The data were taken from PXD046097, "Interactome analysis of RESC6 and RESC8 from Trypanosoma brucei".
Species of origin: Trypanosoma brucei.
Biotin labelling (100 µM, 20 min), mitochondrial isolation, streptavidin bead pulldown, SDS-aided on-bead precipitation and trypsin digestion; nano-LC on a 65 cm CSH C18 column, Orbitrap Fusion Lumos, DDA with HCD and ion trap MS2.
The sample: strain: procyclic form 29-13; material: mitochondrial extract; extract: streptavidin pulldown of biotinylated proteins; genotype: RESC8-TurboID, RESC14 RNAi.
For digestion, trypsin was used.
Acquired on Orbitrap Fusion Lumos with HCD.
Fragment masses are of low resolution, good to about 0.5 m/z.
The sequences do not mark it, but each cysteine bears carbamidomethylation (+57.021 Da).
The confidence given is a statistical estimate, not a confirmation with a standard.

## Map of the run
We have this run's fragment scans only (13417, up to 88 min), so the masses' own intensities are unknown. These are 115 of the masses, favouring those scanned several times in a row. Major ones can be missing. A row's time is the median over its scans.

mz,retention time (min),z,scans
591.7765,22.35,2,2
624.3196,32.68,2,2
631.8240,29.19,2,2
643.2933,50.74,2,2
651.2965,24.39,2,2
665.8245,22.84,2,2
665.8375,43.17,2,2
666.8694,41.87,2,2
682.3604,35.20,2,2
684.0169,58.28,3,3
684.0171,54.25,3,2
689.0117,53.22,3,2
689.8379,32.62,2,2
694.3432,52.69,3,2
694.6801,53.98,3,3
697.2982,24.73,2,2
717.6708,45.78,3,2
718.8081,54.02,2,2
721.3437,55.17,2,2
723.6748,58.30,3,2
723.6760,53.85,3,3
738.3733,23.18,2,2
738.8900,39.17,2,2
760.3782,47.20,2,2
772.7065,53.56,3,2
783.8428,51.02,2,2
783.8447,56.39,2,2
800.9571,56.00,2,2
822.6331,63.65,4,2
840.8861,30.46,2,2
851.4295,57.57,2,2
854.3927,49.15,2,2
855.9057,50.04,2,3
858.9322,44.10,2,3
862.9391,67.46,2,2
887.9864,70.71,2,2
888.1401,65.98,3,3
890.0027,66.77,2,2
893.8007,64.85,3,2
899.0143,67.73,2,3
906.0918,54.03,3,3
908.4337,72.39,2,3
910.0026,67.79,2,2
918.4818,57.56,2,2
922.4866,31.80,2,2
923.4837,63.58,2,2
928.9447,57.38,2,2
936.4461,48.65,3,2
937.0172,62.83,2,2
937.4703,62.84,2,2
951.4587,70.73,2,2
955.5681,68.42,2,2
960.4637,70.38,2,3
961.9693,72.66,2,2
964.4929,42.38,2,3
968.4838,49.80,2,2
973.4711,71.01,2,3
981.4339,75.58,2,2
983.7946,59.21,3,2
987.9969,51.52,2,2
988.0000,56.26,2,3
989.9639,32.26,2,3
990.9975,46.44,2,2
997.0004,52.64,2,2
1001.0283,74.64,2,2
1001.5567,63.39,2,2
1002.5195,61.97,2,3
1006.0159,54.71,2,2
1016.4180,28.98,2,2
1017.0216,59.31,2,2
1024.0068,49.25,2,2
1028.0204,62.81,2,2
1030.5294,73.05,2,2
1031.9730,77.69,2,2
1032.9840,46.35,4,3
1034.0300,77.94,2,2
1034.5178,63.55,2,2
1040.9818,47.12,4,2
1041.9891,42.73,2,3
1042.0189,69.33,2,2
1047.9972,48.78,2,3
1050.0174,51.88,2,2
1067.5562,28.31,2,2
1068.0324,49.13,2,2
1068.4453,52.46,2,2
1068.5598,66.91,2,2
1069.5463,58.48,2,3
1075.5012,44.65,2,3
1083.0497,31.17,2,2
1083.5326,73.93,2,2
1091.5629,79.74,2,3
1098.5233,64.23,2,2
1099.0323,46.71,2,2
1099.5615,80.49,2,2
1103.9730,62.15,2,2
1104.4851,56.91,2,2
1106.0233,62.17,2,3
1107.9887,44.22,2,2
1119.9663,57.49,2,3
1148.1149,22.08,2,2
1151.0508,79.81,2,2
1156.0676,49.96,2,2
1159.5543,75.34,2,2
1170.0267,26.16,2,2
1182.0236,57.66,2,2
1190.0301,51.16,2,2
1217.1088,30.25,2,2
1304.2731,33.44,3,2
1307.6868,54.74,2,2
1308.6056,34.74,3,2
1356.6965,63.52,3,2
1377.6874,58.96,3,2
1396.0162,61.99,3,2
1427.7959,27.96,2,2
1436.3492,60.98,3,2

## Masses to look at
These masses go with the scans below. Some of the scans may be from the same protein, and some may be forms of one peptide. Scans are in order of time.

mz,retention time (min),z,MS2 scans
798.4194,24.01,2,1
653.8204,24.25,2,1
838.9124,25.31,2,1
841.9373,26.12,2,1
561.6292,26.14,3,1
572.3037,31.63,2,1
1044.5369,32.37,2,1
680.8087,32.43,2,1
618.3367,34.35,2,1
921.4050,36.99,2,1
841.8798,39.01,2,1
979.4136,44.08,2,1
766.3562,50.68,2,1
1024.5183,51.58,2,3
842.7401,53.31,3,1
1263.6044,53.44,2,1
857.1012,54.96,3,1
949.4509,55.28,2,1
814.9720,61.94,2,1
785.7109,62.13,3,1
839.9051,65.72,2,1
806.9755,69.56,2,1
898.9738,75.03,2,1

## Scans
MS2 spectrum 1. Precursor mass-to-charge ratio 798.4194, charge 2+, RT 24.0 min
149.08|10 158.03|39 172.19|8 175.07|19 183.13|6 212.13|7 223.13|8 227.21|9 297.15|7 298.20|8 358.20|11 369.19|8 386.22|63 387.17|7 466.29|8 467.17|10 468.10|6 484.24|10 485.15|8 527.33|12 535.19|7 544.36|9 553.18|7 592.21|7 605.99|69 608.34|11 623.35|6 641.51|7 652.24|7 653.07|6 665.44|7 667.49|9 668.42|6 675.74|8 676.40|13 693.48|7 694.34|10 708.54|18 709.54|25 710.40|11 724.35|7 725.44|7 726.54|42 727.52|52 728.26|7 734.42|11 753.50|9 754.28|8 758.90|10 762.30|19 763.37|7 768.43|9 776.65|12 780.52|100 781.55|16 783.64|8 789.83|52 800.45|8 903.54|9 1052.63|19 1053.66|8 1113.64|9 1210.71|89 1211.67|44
Top candidate: ATGRPPISASNPSGGAR - almost certain
Source protein: Uncharacterized protein (Tb11.01.1960, Q383Q9)
Annotation:
y1	175.07
b3-H2O	212.13
a4	358.20
b4-NH3	369.19
b4	386.22
b4 isotope	387.17
b5-NH3	466.29
y6-NH3	527.33
y6	544.36
y13 2+	605.99
y7-NH3	641.51
a7	665.44
b7-NH3	676.40
b7	693.48
b8	780.52
b8 isotope	781.55
prec-H2O 2+	789.83
y10	903.54
b11	1052.63
b11 isotope	1053.66
y12	1113.64
y13	1210.71
y13 isotope	1211.67

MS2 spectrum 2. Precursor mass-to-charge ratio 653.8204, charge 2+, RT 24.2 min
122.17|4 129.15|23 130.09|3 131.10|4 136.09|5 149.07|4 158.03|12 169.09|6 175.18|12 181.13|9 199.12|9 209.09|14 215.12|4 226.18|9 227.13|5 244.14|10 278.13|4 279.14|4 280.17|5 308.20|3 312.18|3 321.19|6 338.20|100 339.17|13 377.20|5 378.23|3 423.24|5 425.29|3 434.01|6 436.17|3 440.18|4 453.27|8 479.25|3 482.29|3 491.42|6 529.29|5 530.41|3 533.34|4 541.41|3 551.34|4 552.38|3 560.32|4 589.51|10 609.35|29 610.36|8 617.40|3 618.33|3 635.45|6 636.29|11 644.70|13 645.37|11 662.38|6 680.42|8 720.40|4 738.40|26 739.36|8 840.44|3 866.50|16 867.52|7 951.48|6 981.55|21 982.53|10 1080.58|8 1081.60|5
Top candidate: EPVDKEGVDYR - almost certain
Source protein: Complex 1 LYR protein domain-containing protein (Tb10.61.1790, Q388C0)
Annotation:
immonium Y	136.09
y1	175.18
a2	199.12
b2-H2O	209.09
b2	227.13
b3-H2O	308.20
y2-NH3	321.19
y2	338.20
b4-H2O	423.24
y3-NH3	436.17
y3	453.27
y8 2+	491.42
b5-H2O	551.34
y10 2+	589.51
y5	609.35
y5 isotope	610.36
prec-H2O 2+	644.70
b6-H2O	680.42
y6-H2O	720.40
y6	738.40
y6 isotope	739.36
y7	866.50
y7 isotope	867.52
b9-H2O	951.48
y8	981.55
y8 isotope	982.53
y9	1080.58
y9 isotope	1081.60

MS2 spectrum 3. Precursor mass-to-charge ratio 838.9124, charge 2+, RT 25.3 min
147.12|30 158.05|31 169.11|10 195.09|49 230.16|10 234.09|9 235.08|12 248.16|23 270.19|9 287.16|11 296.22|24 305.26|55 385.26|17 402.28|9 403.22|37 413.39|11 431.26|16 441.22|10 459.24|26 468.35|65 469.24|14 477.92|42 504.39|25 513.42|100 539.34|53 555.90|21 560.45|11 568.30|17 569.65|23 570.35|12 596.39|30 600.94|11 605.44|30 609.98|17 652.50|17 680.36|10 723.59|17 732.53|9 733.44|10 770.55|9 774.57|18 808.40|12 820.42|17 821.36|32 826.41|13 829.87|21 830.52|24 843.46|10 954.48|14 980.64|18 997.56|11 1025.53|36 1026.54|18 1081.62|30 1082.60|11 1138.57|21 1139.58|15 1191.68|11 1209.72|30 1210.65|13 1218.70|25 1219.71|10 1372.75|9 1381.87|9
Top candidate: HGTYHTEQAIAYGTK - almost certain
Source protein: Succinate--CoA ligase [ADP-forming] subunit alpha, mitochondrial (Tb03.48O8.710, Q582T6)
Annotation:
y1	147.12
b2	195.09
y2	248.16
b3	296.22
y3	305.26
a4	431.26
b4-H2O	441.22
b4	459.24
y4	468.35
y4 isotope	469.24
b8 2+	477.92
b9 2+	513.42
y5	539.34
a5	568.30
b5	596.39
b11 2+	605.44
y11 2+	609.98
y6	652.50
y7	723.59
y14 2+	770.55
b7-H2O	808.40
b7	826.41
prec-H2O 2+	829.87
b8	954.48
y9	980.64
a9	997.56
b9	1025.53
b9 isotope	1026.54
y10	1081.62
y10 isotope	1082.60
b10	1138.57
b10 isotope	1139.58
b11-H2O	1191.68
b11	1209.72
b11 isotope	1210.65
y11	1218.70
y11 isotope	1219.71
b12	1372.75
y12	1381.87

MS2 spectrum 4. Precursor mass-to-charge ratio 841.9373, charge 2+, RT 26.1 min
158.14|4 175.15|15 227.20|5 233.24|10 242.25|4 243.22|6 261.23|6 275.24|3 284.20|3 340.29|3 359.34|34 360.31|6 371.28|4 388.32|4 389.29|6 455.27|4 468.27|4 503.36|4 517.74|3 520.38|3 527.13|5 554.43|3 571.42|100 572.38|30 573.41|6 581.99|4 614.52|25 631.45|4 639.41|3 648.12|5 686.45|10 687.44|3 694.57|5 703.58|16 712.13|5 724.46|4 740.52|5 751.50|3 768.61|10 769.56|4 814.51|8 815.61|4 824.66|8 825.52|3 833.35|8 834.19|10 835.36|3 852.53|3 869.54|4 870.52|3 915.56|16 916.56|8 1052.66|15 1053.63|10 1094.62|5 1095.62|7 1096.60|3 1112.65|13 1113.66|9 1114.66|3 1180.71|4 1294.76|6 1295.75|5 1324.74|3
Top candidate: FLQNQHTKDPDAIR - almost certain
Source protein: Complex 1 LYR protein domain-containing protein (Tb10.61.1790, Q388C0)
Annotation:
y1-NH3	158.14
y1	175.15
a2	233.24
b2-H2O	243.22
b2	261.23
y3	359.34
y3 isotope	360.31
b3-H2O	371.28
b3	389.29
b4	503.36
y5-NH3	554.43
y5	571.42
y5 isotope	572.38
b5-NH3	614.52
b5	631.45
y6	686.45
y6 isotope	687.44
y12 2+	712.13
a6	740.52
b6-NH3	751.50
b6 or y13 2+	768.61
y7	814.51
y7 isotope	815.61
b7-NH3	852.53
b7	869.54
y8	915.56
y8 isotope	916.56
y9	1052.66
y9 isotope	1053.63
b9-H2O	1094.62
b9-NH3	1095.62
b9-NH3 isotope	1096.60
b9	1112.65
b9 isotope	1113.66
y10	1180.71
y11	1294.76
y11 isotope	1295.75
b11	1324.74

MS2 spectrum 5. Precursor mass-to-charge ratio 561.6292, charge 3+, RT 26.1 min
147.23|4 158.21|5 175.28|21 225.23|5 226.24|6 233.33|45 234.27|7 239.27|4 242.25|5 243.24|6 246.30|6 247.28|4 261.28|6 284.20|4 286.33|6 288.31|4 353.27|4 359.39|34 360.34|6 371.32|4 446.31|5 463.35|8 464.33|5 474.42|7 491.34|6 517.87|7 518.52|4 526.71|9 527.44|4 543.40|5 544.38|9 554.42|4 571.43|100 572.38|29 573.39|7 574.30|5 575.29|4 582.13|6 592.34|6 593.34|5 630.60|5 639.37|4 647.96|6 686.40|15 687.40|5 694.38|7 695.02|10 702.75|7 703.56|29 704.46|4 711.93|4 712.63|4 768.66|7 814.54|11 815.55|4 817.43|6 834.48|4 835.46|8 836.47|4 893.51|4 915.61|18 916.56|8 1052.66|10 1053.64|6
Same neutral mass as scan 4, at another charge and at about the same time. Shared peaks include that scan's y1, y3, y5, y6, y7, y8, y9 and y12 2+.
Top candidate: FLQNQHTKDPDAIR - almost certain
Source protein: Complex 1 LYR protein domain-containing protein (Tb10.61.1790, Q388C0)
Annotation:
y1-NH3	158.21
y1	175.28
a2	233.33
b2-H2O	243.24
b2	261.28
y2	288.31
y3	359.39
y3 isotope	360.34
b3-H2O	371.32
y4	474.42
y9 2+	526.71
y5-NH3	554.42
y5	571.43
y5 isotope	572.38
y11 2+	647.96
y6	686.40
y6 isotope	687.40
y12 2+	711.93
y7	814.54
y7 isotope	815.55
y8	915.61
y8 isotope	916.56
y9	1052.66
y9 isotope	1053.64

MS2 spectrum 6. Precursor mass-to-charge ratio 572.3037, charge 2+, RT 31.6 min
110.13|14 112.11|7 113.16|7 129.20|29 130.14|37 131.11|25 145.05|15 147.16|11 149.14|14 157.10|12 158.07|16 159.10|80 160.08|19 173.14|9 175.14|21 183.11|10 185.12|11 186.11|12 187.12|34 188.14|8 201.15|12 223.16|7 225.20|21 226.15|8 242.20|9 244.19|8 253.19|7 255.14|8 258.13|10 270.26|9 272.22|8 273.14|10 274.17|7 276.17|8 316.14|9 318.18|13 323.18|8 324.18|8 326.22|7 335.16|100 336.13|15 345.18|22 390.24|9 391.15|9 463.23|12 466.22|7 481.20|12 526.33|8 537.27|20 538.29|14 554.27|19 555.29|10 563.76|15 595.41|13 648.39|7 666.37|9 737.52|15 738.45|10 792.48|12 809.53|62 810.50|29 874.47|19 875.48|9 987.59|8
Top candidate: RLPVEVDCR - almost certain
Source protein: RNA pseudouridylate synthase protein, putative (Tb09.160.5220, Q38EM9)
Annotation:
a1	129.20
y1-H2O	157.10
y1	175.14
a2	242.20
b2-NH3	253.19
b2	270.26
y2-NH3	318.18
y2	335.16
b4	466.22
b5	595.41
b7-NH3	792.48
b7	809.53
b7 isotope	810.50
y7	874.47
y7 isotope	875.48
y8	987.59

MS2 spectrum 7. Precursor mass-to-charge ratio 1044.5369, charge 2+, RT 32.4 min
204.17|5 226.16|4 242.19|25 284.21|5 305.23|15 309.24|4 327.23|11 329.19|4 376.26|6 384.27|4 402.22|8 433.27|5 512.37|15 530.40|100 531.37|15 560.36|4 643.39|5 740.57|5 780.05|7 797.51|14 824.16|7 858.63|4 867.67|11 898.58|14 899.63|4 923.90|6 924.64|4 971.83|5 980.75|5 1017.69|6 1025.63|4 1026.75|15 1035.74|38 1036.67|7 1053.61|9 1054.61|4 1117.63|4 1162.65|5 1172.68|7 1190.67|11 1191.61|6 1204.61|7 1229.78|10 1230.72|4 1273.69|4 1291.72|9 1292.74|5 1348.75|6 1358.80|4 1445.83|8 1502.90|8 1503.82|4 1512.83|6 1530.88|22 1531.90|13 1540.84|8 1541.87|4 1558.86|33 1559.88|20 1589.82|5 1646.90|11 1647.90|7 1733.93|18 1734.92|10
Top candidate: AGLLSGSGSEGHHTGPIPGATGK - almost certain
Source protein: Complex 1 LYR protein domain-containing protein (Tb10.61.1790, Q388C0)
Annotation:
y2	204.17
b3	242.19
y3	305.23
a4	327.23
y4	376.26
y5	433.27
y6-H2O	512.37
y6	530.40
y6 isotope	531.37
y8	740.57
b17 2+	780.05
y9	797.51
y18 2+	824.16
y19-H2O 2+	858.63
y19 2+	867.67
y10	898.58
y10 isotope	899.63
y21 2+	980.75
y11-H2O	1017.69
a12	1025.63
b12	1053.61
b12 isotope	1054.61
a13	1162.65
b13	1190.67
b13 isotope	1191.61
y13	1229.78
y13 isotope	1230.72
b14-H2O	1273.69
b14	1291.72
b14 isotope	1292.74
b15	1348.75
y14	1358.80
y16	1502.90
y16 isotope	1503.82
a17	1530.88
b17-H2O	1540.84
b17	1558.86
b17 isotope	1559.88
y17	1589.82
y18	1646.90
y18 isotope	1647.90
y19	1733.93
y19 isotope	1734.92

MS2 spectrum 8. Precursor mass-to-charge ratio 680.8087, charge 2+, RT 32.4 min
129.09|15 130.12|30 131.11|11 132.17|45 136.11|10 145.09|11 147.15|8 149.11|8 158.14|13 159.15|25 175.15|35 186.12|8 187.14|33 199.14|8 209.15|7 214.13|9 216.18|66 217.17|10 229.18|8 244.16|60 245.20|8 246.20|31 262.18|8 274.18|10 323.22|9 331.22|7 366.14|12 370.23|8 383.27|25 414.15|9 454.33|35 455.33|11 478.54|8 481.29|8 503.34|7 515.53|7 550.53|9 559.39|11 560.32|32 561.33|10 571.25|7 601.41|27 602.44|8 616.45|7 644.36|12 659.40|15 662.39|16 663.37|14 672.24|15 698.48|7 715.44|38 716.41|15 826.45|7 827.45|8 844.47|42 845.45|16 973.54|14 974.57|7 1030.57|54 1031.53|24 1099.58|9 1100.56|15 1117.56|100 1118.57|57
Top candidate: GWSGEENFAHAR - almost certain
Source protein: Uncharacterized protein (25N14.160, Q586K1)
Annotation:
y1-NH3	158.14
immonium W	159.15
y1	175.15
a2	216.18
y2-NH3	229.18
b2	244.16
y2	246.20
b3	331.22
b4-H2O	370.23
y3	383.27
y4	454.33
y4 isotope	455.33
y10 2+	559.39
y5	601.41
y5 isotope	602.44
y6-NH3	698.48
y6	715.44
y6 isotope	716.41
y7-H2O	826.45
y7-NH3	827.45
y7	844.47
y7 isotope	845.45
y8	973.54
y8 isotope	974.57
y9	1030.57
y9 isotope	1031.53
y10-H2O	1099.58
y10-NH3	1100.56
y10	1117.56
y10 isotope	1118.57

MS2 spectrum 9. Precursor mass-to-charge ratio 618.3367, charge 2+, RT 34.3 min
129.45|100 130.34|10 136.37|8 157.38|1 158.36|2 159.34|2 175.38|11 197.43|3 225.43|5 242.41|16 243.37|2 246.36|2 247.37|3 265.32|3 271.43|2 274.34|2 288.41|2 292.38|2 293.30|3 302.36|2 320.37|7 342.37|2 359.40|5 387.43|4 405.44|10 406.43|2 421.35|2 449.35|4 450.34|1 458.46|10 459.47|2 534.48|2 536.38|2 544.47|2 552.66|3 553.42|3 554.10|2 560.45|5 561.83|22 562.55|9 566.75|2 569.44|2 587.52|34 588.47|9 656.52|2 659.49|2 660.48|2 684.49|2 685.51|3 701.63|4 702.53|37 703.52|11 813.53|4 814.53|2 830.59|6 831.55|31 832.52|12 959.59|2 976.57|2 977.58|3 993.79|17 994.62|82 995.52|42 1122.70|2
Top candidate: KYLEDVLAER - highly likely; alternatively KLYEDVLAER - less likely
Source protein: Leucine-rich repeat protein (LRRP) (Tb03.27C5.130, Q57ZN3)
Annotation for the leading candidate:
immonium Y	136.37
y1	175.38
b2-H2O	274.34
b2	292.38
b3-H2O	387.43
b3	405.44
b3 isotope	406.43
b4	534.48
y5-H2O	569.44
y5	587.52
y5 isotope	588.47
y6-H2O	684.49
y6-NH3	685.51
y6	702.53
y6 isotope	703.52
y7-H2O	813.53
y7	831.55
y7 isotope	832.52

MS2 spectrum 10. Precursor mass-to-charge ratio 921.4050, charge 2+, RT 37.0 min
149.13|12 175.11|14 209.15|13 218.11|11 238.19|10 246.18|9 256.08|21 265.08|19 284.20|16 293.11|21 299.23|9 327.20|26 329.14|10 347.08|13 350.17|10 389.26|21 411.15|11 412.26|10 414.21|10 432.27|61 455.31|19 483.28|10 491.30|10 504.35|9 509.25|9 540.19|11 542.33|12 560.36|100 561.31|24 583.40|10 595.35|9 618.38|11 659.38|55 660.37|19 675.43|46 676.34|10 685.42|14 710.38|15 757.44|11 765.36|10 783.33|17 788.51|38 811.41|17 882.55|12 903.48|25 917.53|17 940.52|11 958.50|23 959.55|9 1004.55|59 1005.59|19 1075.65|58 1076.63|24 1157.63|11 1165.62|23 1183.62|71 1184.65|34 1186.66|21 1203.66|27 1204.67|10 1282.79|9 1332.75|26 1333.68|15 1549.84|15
Top candidate: YEGCEQASEIGNDTLR - almost certain
Source protein: RNA pseudouridylate synthase protein, putative (Tb09.160.5220, Q38EM9)
Annotation:
y1	175.11
a2	265.08
b2	293.11
b3	350.17
y3	389.26
y4	504.35
y5	618.38
y6	675.43
y6 isotope	676.34
y7	788.51
y8	917.53
y9	1004.55
y9 isotope	1005.59
y10	1075.65
y10 isotope	1076.63
y11-NH3	1186.66
y11	1203.66
y11 isotope	1204.67
y12	1332.75
y12 isotope	1333.68
y14	1549.84

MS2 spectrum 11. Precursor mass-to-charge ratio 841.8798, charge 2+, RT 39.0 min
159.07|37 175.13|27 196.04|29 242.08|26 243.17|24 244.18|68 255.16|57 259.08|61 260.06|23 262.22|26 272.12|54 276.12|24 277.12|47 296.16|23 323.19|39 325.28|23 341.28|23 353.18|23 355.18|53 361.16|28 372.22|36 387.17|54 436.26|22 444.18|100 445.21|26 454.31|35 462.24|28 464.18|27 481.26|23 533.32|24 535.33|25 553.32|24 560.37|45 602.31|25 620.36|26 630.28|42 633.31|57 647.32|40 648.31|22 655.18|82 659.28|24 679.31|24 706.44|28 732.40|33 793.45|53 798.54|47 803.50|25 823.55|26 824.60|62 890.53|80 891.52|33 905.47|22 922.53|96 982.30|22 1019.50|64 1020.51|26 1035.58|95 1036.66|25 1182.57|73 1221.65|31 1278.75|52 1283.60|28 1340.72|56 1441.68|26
Top candidate: EM(ox)QGWIESGYNQPK - almost certain
Source protein: Complex 1 LYR protein domain-containing protein (Tb10.61.1790, Q388C0)
Annotation:
immonium W	159.07
y2	244.18
b2-H2O	259.08
b2	277.12
y3	372.22
b3-H2O	387.17
b4-H2O	444.18
b4	462.24
y10-H2O 2+	602.31
a5	620.36
b5-H2O	630.28
b5	648.31
y6	706.44
y7	793.45
b7	890.53
b7 isotope	891.52
y8-NH3	905.47
y8	922.53
y9	1035.58
y9 isotope	1036.66
y10	1221.65
y11	1278.75
a11	1283.60

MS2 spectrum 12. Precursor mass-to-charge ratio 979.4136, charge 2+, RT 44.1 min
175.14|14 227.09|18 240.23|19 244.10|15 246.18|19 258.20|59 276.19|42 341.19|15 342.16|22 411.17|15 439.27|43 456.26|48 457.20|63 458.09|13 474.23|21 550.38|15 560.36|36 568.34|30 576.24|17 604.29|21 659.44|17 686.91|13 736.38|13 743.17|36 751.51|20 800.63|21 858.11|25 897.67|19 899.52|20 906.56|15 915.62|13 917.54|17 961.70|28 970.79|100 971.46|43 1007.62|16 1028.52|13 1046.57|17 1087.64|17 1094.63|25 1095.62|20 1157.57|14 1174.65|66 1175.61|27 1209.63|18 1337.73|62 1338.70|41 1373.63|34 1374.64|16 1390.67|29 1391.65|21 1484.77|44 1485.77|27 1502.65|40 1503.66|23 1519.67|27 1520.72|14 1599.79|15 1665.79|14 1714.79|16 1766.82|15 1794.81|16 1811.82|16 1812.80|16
Top candidate: QDDDFYSTRFDEYEK - almost certain
Source protein: Complex 1 LYR protein domain-containing protein (Tb10.61.1790, Q388C0)
Annotation:
b2-NH3	227.09
b2	244.10
y2-H2O	258.20
y2	276.19
b3-H2O	341.19
b3-NH3	342.16
y3	439.27
b4-H2O	456.26
b4-NH3	457.20
b4-NH3 isotope	458.09
b4	474.23
y4-H2O	550.38
y4	568.34
b5-NH3	604.29
y11 2+	743.17
y12 2+	800.63
y13 2+	858.11
b14 2+ or y14-H2O 2+	906.56
y14 2+	915.62
prec-H2O 2+	970.79
y8	1087.64
y9-NH3	1157.57
y9	1174.65
y9 isotope	1175.61
y10	1337.73
y10 isotope	1338.70
b11-NH3	1373.63
b11-NH3 isotope	1374.64
b11	1390.67
b11 isotope	1391.65
y11	1484.77
y11 isotope	1485.77
b12-NH3	1502.65
b12-NH3 isotope	1503.66
b12	1519.67
b12 isotope	1520.72
y12	1599.79
b13-NH3	1665.79
y13	1714.79
b14-NH3	1794.81
b14	1811.82

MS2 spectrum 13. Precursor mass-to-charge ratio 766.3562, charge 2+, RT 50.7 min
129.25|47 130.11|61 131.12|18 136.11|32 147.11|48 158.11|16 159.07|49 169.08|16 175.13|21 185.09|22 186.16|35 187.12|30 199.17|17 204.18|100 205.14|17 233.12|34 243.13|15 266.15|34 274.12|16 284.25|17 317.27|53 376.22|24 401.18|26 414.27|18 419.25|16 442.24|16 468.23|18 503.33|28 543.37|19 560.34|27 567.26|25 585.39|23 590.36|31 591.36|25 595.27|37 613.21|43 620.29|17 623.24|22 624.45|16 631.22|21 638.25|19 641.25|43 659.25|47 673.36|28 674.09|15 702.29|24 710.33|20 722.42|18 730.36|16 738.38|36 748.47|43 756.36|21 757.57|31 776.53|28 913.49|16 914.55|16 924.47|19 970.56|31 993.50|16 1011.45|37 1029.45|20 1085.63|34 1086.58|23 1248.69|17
Top candidate: EGPYDGHWSWLGK - almost certain
Source protein: Complex 1 LYR protein domain-containing protein (Tb10.61.1790, Q388C0)
Annotation:
y1-H2O	129.25
y1-NH3	130.11
immonium Y	136.11
y1	147.11
b2-H2O	169.08
y2-H2O	186.16
y2	204.18
b3-H2O	266.15
b3	284.25
y3	317.27
a4	419.25
y4	503.33
y9 2+	543.37
y5	590.36
y11 2+	673.36
b7	756.36
prec-H2O 2+	757.57
y6	776.53
y7	913.49
b8-H2O	924.47
y8	970.56
b9-H2O	1011.45
b9	1029.45
y9	1085.63
y9 isotope	1086.58
y10	1248.69

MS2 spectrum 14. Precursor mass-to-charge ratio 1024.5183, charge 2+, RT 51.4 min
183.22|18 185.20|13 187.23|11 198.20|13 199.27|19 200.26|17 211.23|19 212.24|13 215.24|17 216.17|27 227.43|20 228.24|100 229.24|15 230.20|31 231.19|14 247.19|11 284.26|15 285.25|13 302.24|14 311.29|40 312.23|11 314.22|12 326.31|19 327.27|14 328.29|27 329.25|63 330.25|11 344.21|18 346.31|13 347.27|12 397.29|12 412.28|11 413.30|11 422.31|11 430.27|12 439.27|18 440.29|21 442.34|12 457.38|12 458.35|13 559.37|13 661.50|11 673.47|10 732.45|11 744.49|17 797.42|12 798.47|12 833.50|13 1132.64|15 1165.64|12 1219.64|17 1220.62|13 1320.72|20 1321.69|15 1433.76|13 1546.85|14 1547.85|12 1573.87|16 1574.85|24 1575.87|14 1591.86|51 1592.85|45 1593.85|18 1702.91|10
Top candidate: none found

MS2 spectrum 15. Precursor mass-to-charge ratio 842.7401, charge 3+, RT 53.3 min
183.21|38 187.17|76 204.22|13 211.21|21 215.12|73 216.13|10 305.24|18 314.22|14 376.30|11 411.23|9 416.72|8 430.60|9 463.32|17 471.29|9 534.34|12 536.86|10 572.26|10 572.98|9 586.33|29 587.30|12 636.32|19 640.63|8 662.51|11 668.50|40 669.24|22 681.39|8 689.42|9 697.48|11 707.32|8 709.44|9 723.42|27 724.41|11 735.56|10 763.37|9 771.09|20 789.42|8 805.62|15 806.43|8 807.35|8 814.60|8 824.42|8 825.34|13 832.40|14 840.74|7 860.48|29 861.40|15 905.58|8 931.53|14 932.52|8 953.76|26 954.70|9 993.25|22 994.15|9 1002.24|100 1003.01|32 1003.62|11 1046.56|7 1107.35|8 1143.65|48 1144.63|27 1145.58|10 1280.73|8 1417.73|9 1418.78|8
Top candidate: DVVPLPPFEDHHPDFSYASATGK - almost certain
Source protein: Complex 1 LYR protein domain-containing protein (Tb10.61.1790, Q388C0)
Annotation:
a2	187.17
y2	204.22
b2	215.12
y3	305.24
b3	314.22
y4	376.30
b4	411.23
y5	463.32
y6	534.34
y11 2+	572.26
y17 3+	636.32
y12 2+	640.63
y18 3+	668.50
y7	697.48
y13 2+	709.44
b14-H2O 2+	789.42
y9	931.53
y9 isotope	932.52
y17 2+	953.76
y18 2+	1002.24
y10	1046.56
y20 2+	1107.35
y11	1143.65
y11 isotope	1144.63
y12	1280.73
y13	1417.73
y13 isotope	1418.78

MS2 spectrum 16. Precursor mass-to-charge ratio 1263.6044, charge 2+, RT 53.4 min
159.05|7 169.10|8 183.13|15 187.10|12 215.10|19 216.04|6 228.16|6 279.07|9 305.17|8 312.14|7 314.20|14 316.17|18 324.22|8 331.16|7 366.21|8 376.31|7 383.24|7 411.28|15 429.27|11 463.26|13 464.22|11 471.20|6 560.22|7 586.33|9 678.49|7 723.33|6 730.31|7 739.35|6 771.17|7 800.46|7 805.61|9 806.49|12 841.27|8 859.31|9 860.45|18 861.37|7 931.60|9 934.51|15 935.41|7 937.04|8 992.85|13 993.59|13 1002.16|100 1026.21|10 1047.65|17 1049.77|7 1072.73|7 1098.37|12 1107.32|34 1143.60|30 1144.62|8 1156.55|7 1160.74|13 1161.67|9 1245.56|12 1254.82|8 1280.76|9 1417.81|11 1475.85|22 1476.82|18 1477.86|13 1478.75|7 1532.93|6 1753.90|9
Same neutral mass as scan 15, in a different charge state and at about the same time. Shared peaks include that scan's y4, y5, y9, y11, y12, y13, y18 2+ and y20 2+.
Top candidate: DVVPLPPFEDHHPDFSYASATGK - almost certain
Source protein: Complex 1 LYR protein domain-containing protein (Tb10.61.1790, Q388C0)
Annotation:
a2 or y2-NH3	187.10
b2	215.10
y3	305.17
b3	314.20
y4	376.31
a4	383.24
b4	411.28
y5	463.26
y9	931.60
y18 2+	1002.16
y20 2+	1107.32
y11	1143.60
y11 isotope	1144.62
y21 2+	1156.55
prec-H2O 2+	1254.82
y12	1280.76
y13	1417.81

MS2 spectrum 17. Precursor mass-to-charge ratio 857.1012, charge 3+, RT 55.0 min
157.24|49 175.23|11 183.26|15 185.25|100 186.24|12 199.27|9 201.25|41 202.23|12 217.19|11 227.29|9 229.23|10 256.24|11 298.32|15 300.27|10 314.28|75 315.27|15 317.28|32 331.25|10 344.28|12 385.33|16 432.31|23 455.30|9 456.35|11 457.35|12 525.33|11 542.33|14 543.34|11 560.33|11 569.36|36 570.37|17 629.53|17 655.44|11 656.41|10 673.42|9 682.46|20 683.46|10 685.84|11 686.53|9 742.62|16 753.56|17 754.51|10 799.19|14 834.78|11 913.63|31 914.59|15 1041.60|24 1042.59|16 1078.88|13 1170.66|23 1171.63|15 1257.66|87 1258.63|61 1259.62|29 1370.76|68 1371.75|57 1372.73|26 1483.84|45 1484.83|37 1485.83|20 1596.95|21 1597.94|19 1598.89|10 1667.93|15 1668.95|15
Top candidate: LAEVSENSAALLLSEQCALHDAAR at M+1 - highly likely
Source protein: Uncharacterized protein (25N14.160, Q586K1)
Annotation:
a2 or y1-H2O	157.24
y1	175.23
b2	185.25
y2-NH3	229.23
y3-NH3	300.27
b3	314.28
y3	317.28
a4	385.33
y4	432.31
y8 2+	457.35
y5	569.36
y5 isotope	570.37
y11 2+ or b6	629.53
y6	682.46
y6 isotope	683.46
y12 2+	685.84
y13 2+	742.62
y7	753.56
y7 isotope	754.51
y14 2+	799.19
y15 2+	834.78
y8 or y17 2+	913.63
y9	1041.60
y9 isotope	1042.59
y20 2+	1078.88
y10	1170.66
y10 isotope	1171.63
y11	1257.66
y11 isotope	1258.63
y12	1370.76
y12 isotope	1371.75
y13	1483.84
y13 isotope	1484.83
y14	1596.95
y14 isotope	1597.94
y15	1667.93
y15 isotope	1668.95

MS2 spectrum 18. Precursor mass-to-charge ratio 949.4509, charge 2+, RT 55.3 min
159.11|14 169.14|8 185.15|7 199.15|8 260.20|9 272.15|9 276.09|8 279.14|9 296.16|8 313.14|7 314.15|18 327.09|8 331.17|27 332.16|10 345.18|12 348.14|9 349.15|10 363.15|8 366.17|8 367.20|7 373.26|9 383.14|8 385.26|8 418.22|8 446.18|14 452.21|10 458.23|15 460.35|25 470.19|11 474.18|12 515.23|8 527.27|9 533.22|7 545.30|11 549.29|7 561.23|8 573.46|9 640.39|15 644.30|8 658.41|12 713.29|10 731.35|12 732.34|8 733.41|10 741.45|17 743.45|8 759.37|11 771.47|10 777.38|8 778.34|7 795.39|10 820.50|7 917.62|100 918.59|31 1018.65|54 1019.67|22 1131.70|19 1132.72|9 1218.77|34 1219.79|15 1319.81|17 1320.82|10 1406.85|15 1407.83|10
Top candidate: ESDCSTSLTPSCLSLLK - almost certain
Source protein: RNA pseudouridylate synthase protein, putative (Tb09.160.5220, Q38EM9)
Annotation:
b2-H2O	199.15
y2	260.20
b3-H2O	314.15
b3	332.16
y3	373.26
y4	460.35
b4-H2O	474.18
b5-H2O	561.23
y5	573.46
y6	733.41
y7	820.50
y8	917.62
y8 isotope	918.59
y9	1018.65
y9 isotope	1019.67
y10	1131.70
y10 isotope	1132.72
y11	1218.77
y11 isotope	1219.79
y12	1319.81
y12 isotope	1320.82
y13	1406.85
y13 isotope	1407.83

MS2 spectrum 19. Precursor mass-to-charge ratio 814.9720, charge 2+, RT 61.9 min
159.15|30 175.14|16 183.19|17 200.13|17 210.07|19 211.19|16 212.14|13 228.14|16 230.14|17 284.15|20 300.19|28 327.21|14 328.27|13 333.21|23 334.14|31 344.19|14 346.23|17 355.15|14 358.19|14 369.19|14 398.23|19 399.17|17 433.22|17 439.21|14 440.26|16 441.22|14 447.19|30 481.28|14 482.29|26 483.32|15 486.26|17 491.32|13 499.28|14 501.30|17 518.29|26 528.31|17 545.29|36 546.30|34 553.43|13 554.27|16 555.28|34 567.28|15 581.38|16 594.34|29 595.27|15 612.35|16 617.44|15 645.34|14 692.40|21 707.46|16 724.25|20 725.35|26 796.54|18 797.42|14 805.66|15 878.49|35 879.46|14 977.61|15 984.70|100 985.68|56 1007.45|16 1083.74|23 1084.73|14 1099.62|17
Top candidate: LGEM(ox)VVPSAAATILLK - highly likely
Source protein: Uncharacterized protein (25N14.160, Q586K1)
Annotation:
b3	300.19
b4	447.19
y4	486.26
a5	518.29
b5-H2O	528.31
a6	617.44
b6	645.34
y10	984.70
y10 isotope	985.68
y11	1083.74
y11 isotope	1084.73

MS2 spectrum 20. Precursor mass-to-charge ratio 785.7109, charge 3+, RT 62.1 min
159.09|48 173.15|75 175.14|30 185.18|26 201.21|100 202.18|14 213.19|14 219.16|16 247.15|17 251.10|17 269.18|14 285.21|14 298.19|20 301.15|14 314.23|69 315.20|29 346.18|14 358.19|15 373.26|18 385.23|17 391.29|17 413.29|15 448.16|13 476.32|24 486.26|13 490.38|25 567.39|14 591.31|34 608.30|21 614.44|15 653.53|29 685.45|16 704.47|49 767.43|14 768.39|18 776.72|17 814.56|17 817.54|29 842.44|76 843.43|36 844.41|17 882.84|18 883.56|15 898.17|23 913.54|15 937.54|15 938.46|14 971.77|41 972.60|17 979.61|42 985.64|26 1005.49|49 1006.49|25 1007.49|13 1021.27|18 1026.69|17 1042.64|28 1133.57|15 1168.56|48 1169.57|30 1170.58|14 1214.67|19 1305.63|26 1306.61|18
Top candidate: SLLVFAGDVFHYYPHGTCDR at M+1 - almost certain
Source protein: Fe2OG dioxygenase domain-containing protein (Tb11.01.2740, Q383I2)
Annotation:
a2	173.15
y1	175.14
b2	201.21
b3	314.23
y6 2+	373.26
b4	413.29
y5-NH3	591.31
y5	608.30
y10 2+	653.53
y12-H2O 2+	767.43
y12 2+	776.72
y7	842.44
y7 isotope	843.43
y15 2+	898.17
y16 2+	971.77
y8	1005.49
y8 isotope	1006.49
y17 2+	1021.27
y9	1168.56
y9 isotope	1169.57
y10	1305.63
y10 isotope	1306.61

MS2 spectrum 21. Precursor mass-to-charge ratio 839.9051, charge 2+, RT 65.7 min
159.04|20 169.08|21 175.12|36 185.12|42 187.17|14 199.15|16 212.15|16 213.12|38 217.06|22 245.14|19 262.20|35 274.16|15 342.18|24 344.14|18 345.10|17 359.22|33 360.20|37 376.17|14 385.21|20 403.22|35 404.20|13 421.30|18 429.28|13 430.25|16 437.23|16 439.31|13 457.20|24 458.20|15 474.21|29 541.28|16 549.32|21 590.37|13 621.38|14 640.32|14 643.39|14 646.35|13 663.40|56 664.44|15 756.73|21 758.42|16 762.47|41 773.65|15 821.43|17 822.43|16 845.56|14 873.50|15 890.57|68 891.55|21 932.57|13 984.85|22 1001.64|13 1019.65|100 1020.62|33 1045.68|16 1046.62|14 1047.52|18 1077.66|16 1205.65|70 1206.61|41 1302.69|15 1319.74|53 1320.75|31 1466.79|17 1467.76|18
Top candidate: DPFNWEQVNQFVR - almost certain
Source protein: Uncharacterized protein (Tb10.406.0630, Q389U7)
Annotation:
immonium W	159.04
y1	175.12
a2	185.12
b2	213.12
y2	274.16
b3-H2O	342.18
b3	360.20
y3-H2O	403.22
y3-H2O isotope	404.20
y3	421.30
b4-NH3	457.20
b4	474.21
y4	549.32
b5-NH3	643.39
y5-NH3	646.35
y5	663.40
y5 isotope	664.44
y6	762.47
y7-NH3	873.50
y7	890.57
y7 isotope	891.55
y8	1019.65
y8 isotope	1020.62
y9	1205.65
y9 isotope	1206.61
y10-NH3	1302.69
y10	1319.74
y10 isotope	1320.75
y11	1466.79
y11 isotope	1467.76

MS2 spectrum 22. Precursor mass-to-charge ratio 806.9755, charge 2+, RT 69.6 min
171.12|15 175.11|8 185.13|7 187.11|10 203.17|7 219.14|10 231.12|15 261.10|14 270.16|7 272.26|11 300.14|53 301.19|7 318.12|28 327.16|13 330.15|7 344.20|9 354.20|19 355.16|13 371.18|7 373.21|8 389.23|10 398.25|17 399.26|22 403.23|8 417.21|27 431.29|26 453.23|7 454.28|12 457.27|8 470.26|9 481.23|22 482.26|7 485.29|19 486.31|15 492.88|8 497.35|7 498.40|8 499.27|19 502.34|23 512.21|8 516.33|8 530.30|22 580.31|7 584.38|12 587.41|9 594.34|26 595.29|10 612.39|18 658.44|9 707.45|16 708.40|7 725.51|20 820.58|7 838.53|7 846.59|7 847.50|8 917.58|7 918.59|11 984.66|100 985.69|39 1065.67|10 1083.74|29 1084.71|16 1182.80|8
Against scan 19, this peptide measures about 15.99 Da lighter. Recurring here: scan 19's b3, y10 and y11. Moved by the same mass: that scan's b4 to 431.29.
Top candidate: LGEMVVPSAAATILLK - almost certain
Source protein: Uncharacterized protein (25N14.160, Q586K1)
Annotation:
b2	171.12
a3	272.26
b3	300.14
y3	373.21
a4	403.23
b4	431.29
y10 2+	492.88
a5	502.34
b5-H2O	512.21
b5	530.30
y5	587.41
y6	658.44
y10	984.66
y10 isotope	985.69
y11-H2O	1065.67
y11	1083.74
y11 isotope	1084.71
y12	1182.80

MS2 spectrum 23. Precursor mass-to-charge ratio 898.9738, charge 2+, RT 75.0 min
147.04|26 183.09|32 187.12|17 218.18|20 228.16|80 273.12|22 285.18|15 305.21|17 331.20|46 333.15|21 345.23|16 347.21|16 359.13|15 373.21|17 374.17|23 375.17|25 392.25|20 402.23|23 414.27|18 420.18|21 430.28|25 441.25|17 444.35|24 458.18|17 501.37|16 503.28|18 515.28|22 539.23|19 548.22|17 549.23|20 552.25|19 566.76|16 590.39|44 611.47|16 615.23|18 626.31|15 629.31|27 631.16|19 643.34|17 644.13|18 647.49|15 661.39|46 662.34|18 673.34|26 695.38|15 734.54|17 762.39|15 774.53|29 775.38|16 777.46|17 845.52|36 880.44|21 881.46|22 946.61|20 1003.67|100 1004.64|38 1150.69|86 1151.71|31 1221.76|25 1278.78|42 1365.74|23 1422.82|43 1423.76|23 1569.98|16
Top candidate: GAVFGSGAFGTALACVLAK - almost certain
Source protein: Glycerol-3-phosphate dehydrogenase [NAD(+)], glycosomal (GPD, P90593)
Annotation:
y1	147.04
y2	218.18
b3	228.16
y3	331.20
a4	347.21
b4	375.17
b5-H2O	414.27
y4	430.28
b6-H2O	501.37
a7	548.22
y5	590.39
y12 2+	611.47
b8-H2O	629.31
y6-H2O	643.34
b8	647.49
y6	661.39
y6 isotope	662.34
y7	774.53
y7 isotope	775.38
y8	845.52
y9	946.61
y10	1003.67
y10 isotope	1004.64
y11	1150.69
y11 isotope	1151.71
y12	1221.76
y13	1278.78
y14	1365.74
y15	1422.82
y15 isotope	1423.76
y16	1569.98

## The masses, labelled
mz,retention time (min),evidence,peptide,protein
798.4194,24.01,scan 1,ATGRPPISASNPSGGAR,Uncharacterized protein (Q383Q9)
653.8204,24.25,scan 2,EPVDKEGVDYR,Complex 1 LYR protein domain-containing protein (Q388C0)
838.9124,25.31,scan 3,HGTYHTEQAIAYGTK,Tb03.48O8.710
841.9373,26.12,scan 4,FLQNQHTKDPDAIR,Complex 1 LYR protein domain-containing protein (Q388C0)
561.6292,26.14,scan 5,FLQNQHTKDPDAIR,Complex 1 LYR protein domain-containing protein (Q388C0)
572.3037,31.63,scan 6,RLPVEVDCR,"RNA pseudouridylate synthase protein, putative (Q38EM9)"
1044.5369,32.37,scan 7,AGLLSGSGSEGHHTGPIPGATGK,Complex 1 LYR protein domain-containing protein (Q388C0)
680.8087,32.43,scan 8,GWSGEENFAHAR,25N14.160
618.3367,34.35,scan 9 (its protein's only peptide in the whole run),KYLEDVLAER,Tb03.27C5.130 (rests on one peptide)
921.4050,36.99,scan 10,YEGCEQASEIGNDTLR,"RNA pseudouridylate synthase protein, putative (Q38EM9)"
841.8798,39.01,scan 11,EM(ox)QGWIESGYNQPK,Complex 1 LYR protein domain-containing protein (Q388C0)
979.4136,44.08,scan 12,QDDDFYSTRFDEYEK,Complex 1 LYR protein domain-containing protein (Q388C0)
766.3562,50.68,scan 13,EGPYDGHWSWLGK,Complex 1 LYR protein domain-containing protein (Q388C0)
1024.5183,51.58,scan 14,no label,-
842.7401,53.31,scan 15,DVVPLPPFEDHHPDFSYASATGK,Complex 1 LYR protein domain-containing protein (Q388C0)
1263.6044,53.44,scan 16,DVVPLPPFEDHHPDFSYASATGK,Complex 1 LYR protein domain-containing protein (Q388C0)
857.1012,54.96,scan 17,LAEVSENSAALLLSEQCALHDAAR at M+1,25N14.160
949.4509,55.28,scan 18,ESDCSTSLTPSCLSLLK,"RNA pseudouridylate synthase protein, putative (Q38EM9)"
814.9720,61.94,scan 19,LGEM(ox)VVPSAAATILLK,25N14.160
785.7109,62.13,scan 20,SLLVFAGDVFHYYPHGTCDR at M+1,Fe2OG dioxygenase domain-containing protein (Q383I2)
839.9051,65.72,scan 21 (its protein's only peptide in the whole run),DPFNWEQVNQFVR,Uncharacterized protein (Q389U7) (rests on one peptide)
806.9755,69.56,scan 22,LGEMVVPSAAATILLK,25N14.160
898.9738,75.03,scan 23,GAVFGSGAFGTALACVLAK,GPD

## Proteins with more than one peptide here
- Scans 2, 4, 5, 7, 11, 12, 13, 15 and 16: 7 peptides of Complex 1 LYR protein domain-containing protein (Tb10.61.1790, Q388C0). These scans cover residues 40-62, 140-173, 229-242, 303-315, 374-387 and 447-461 of its 713 residues.
- Scans 6, 10 and 18: 3 peptides of RNA pseudouridylate synthase protein, putative (Tb09.160.5220, Q38EM9). These scans cover residues 721-729, 744-760 and 842-857 of its 1279 residues.
- Scans 8, 17, 19 and 22: 3 peptides of Uncharacterized protein (25N14.160, Q586K1). These scans cover residues 197-212, 578-601 and 671-682 of its 1039 residues.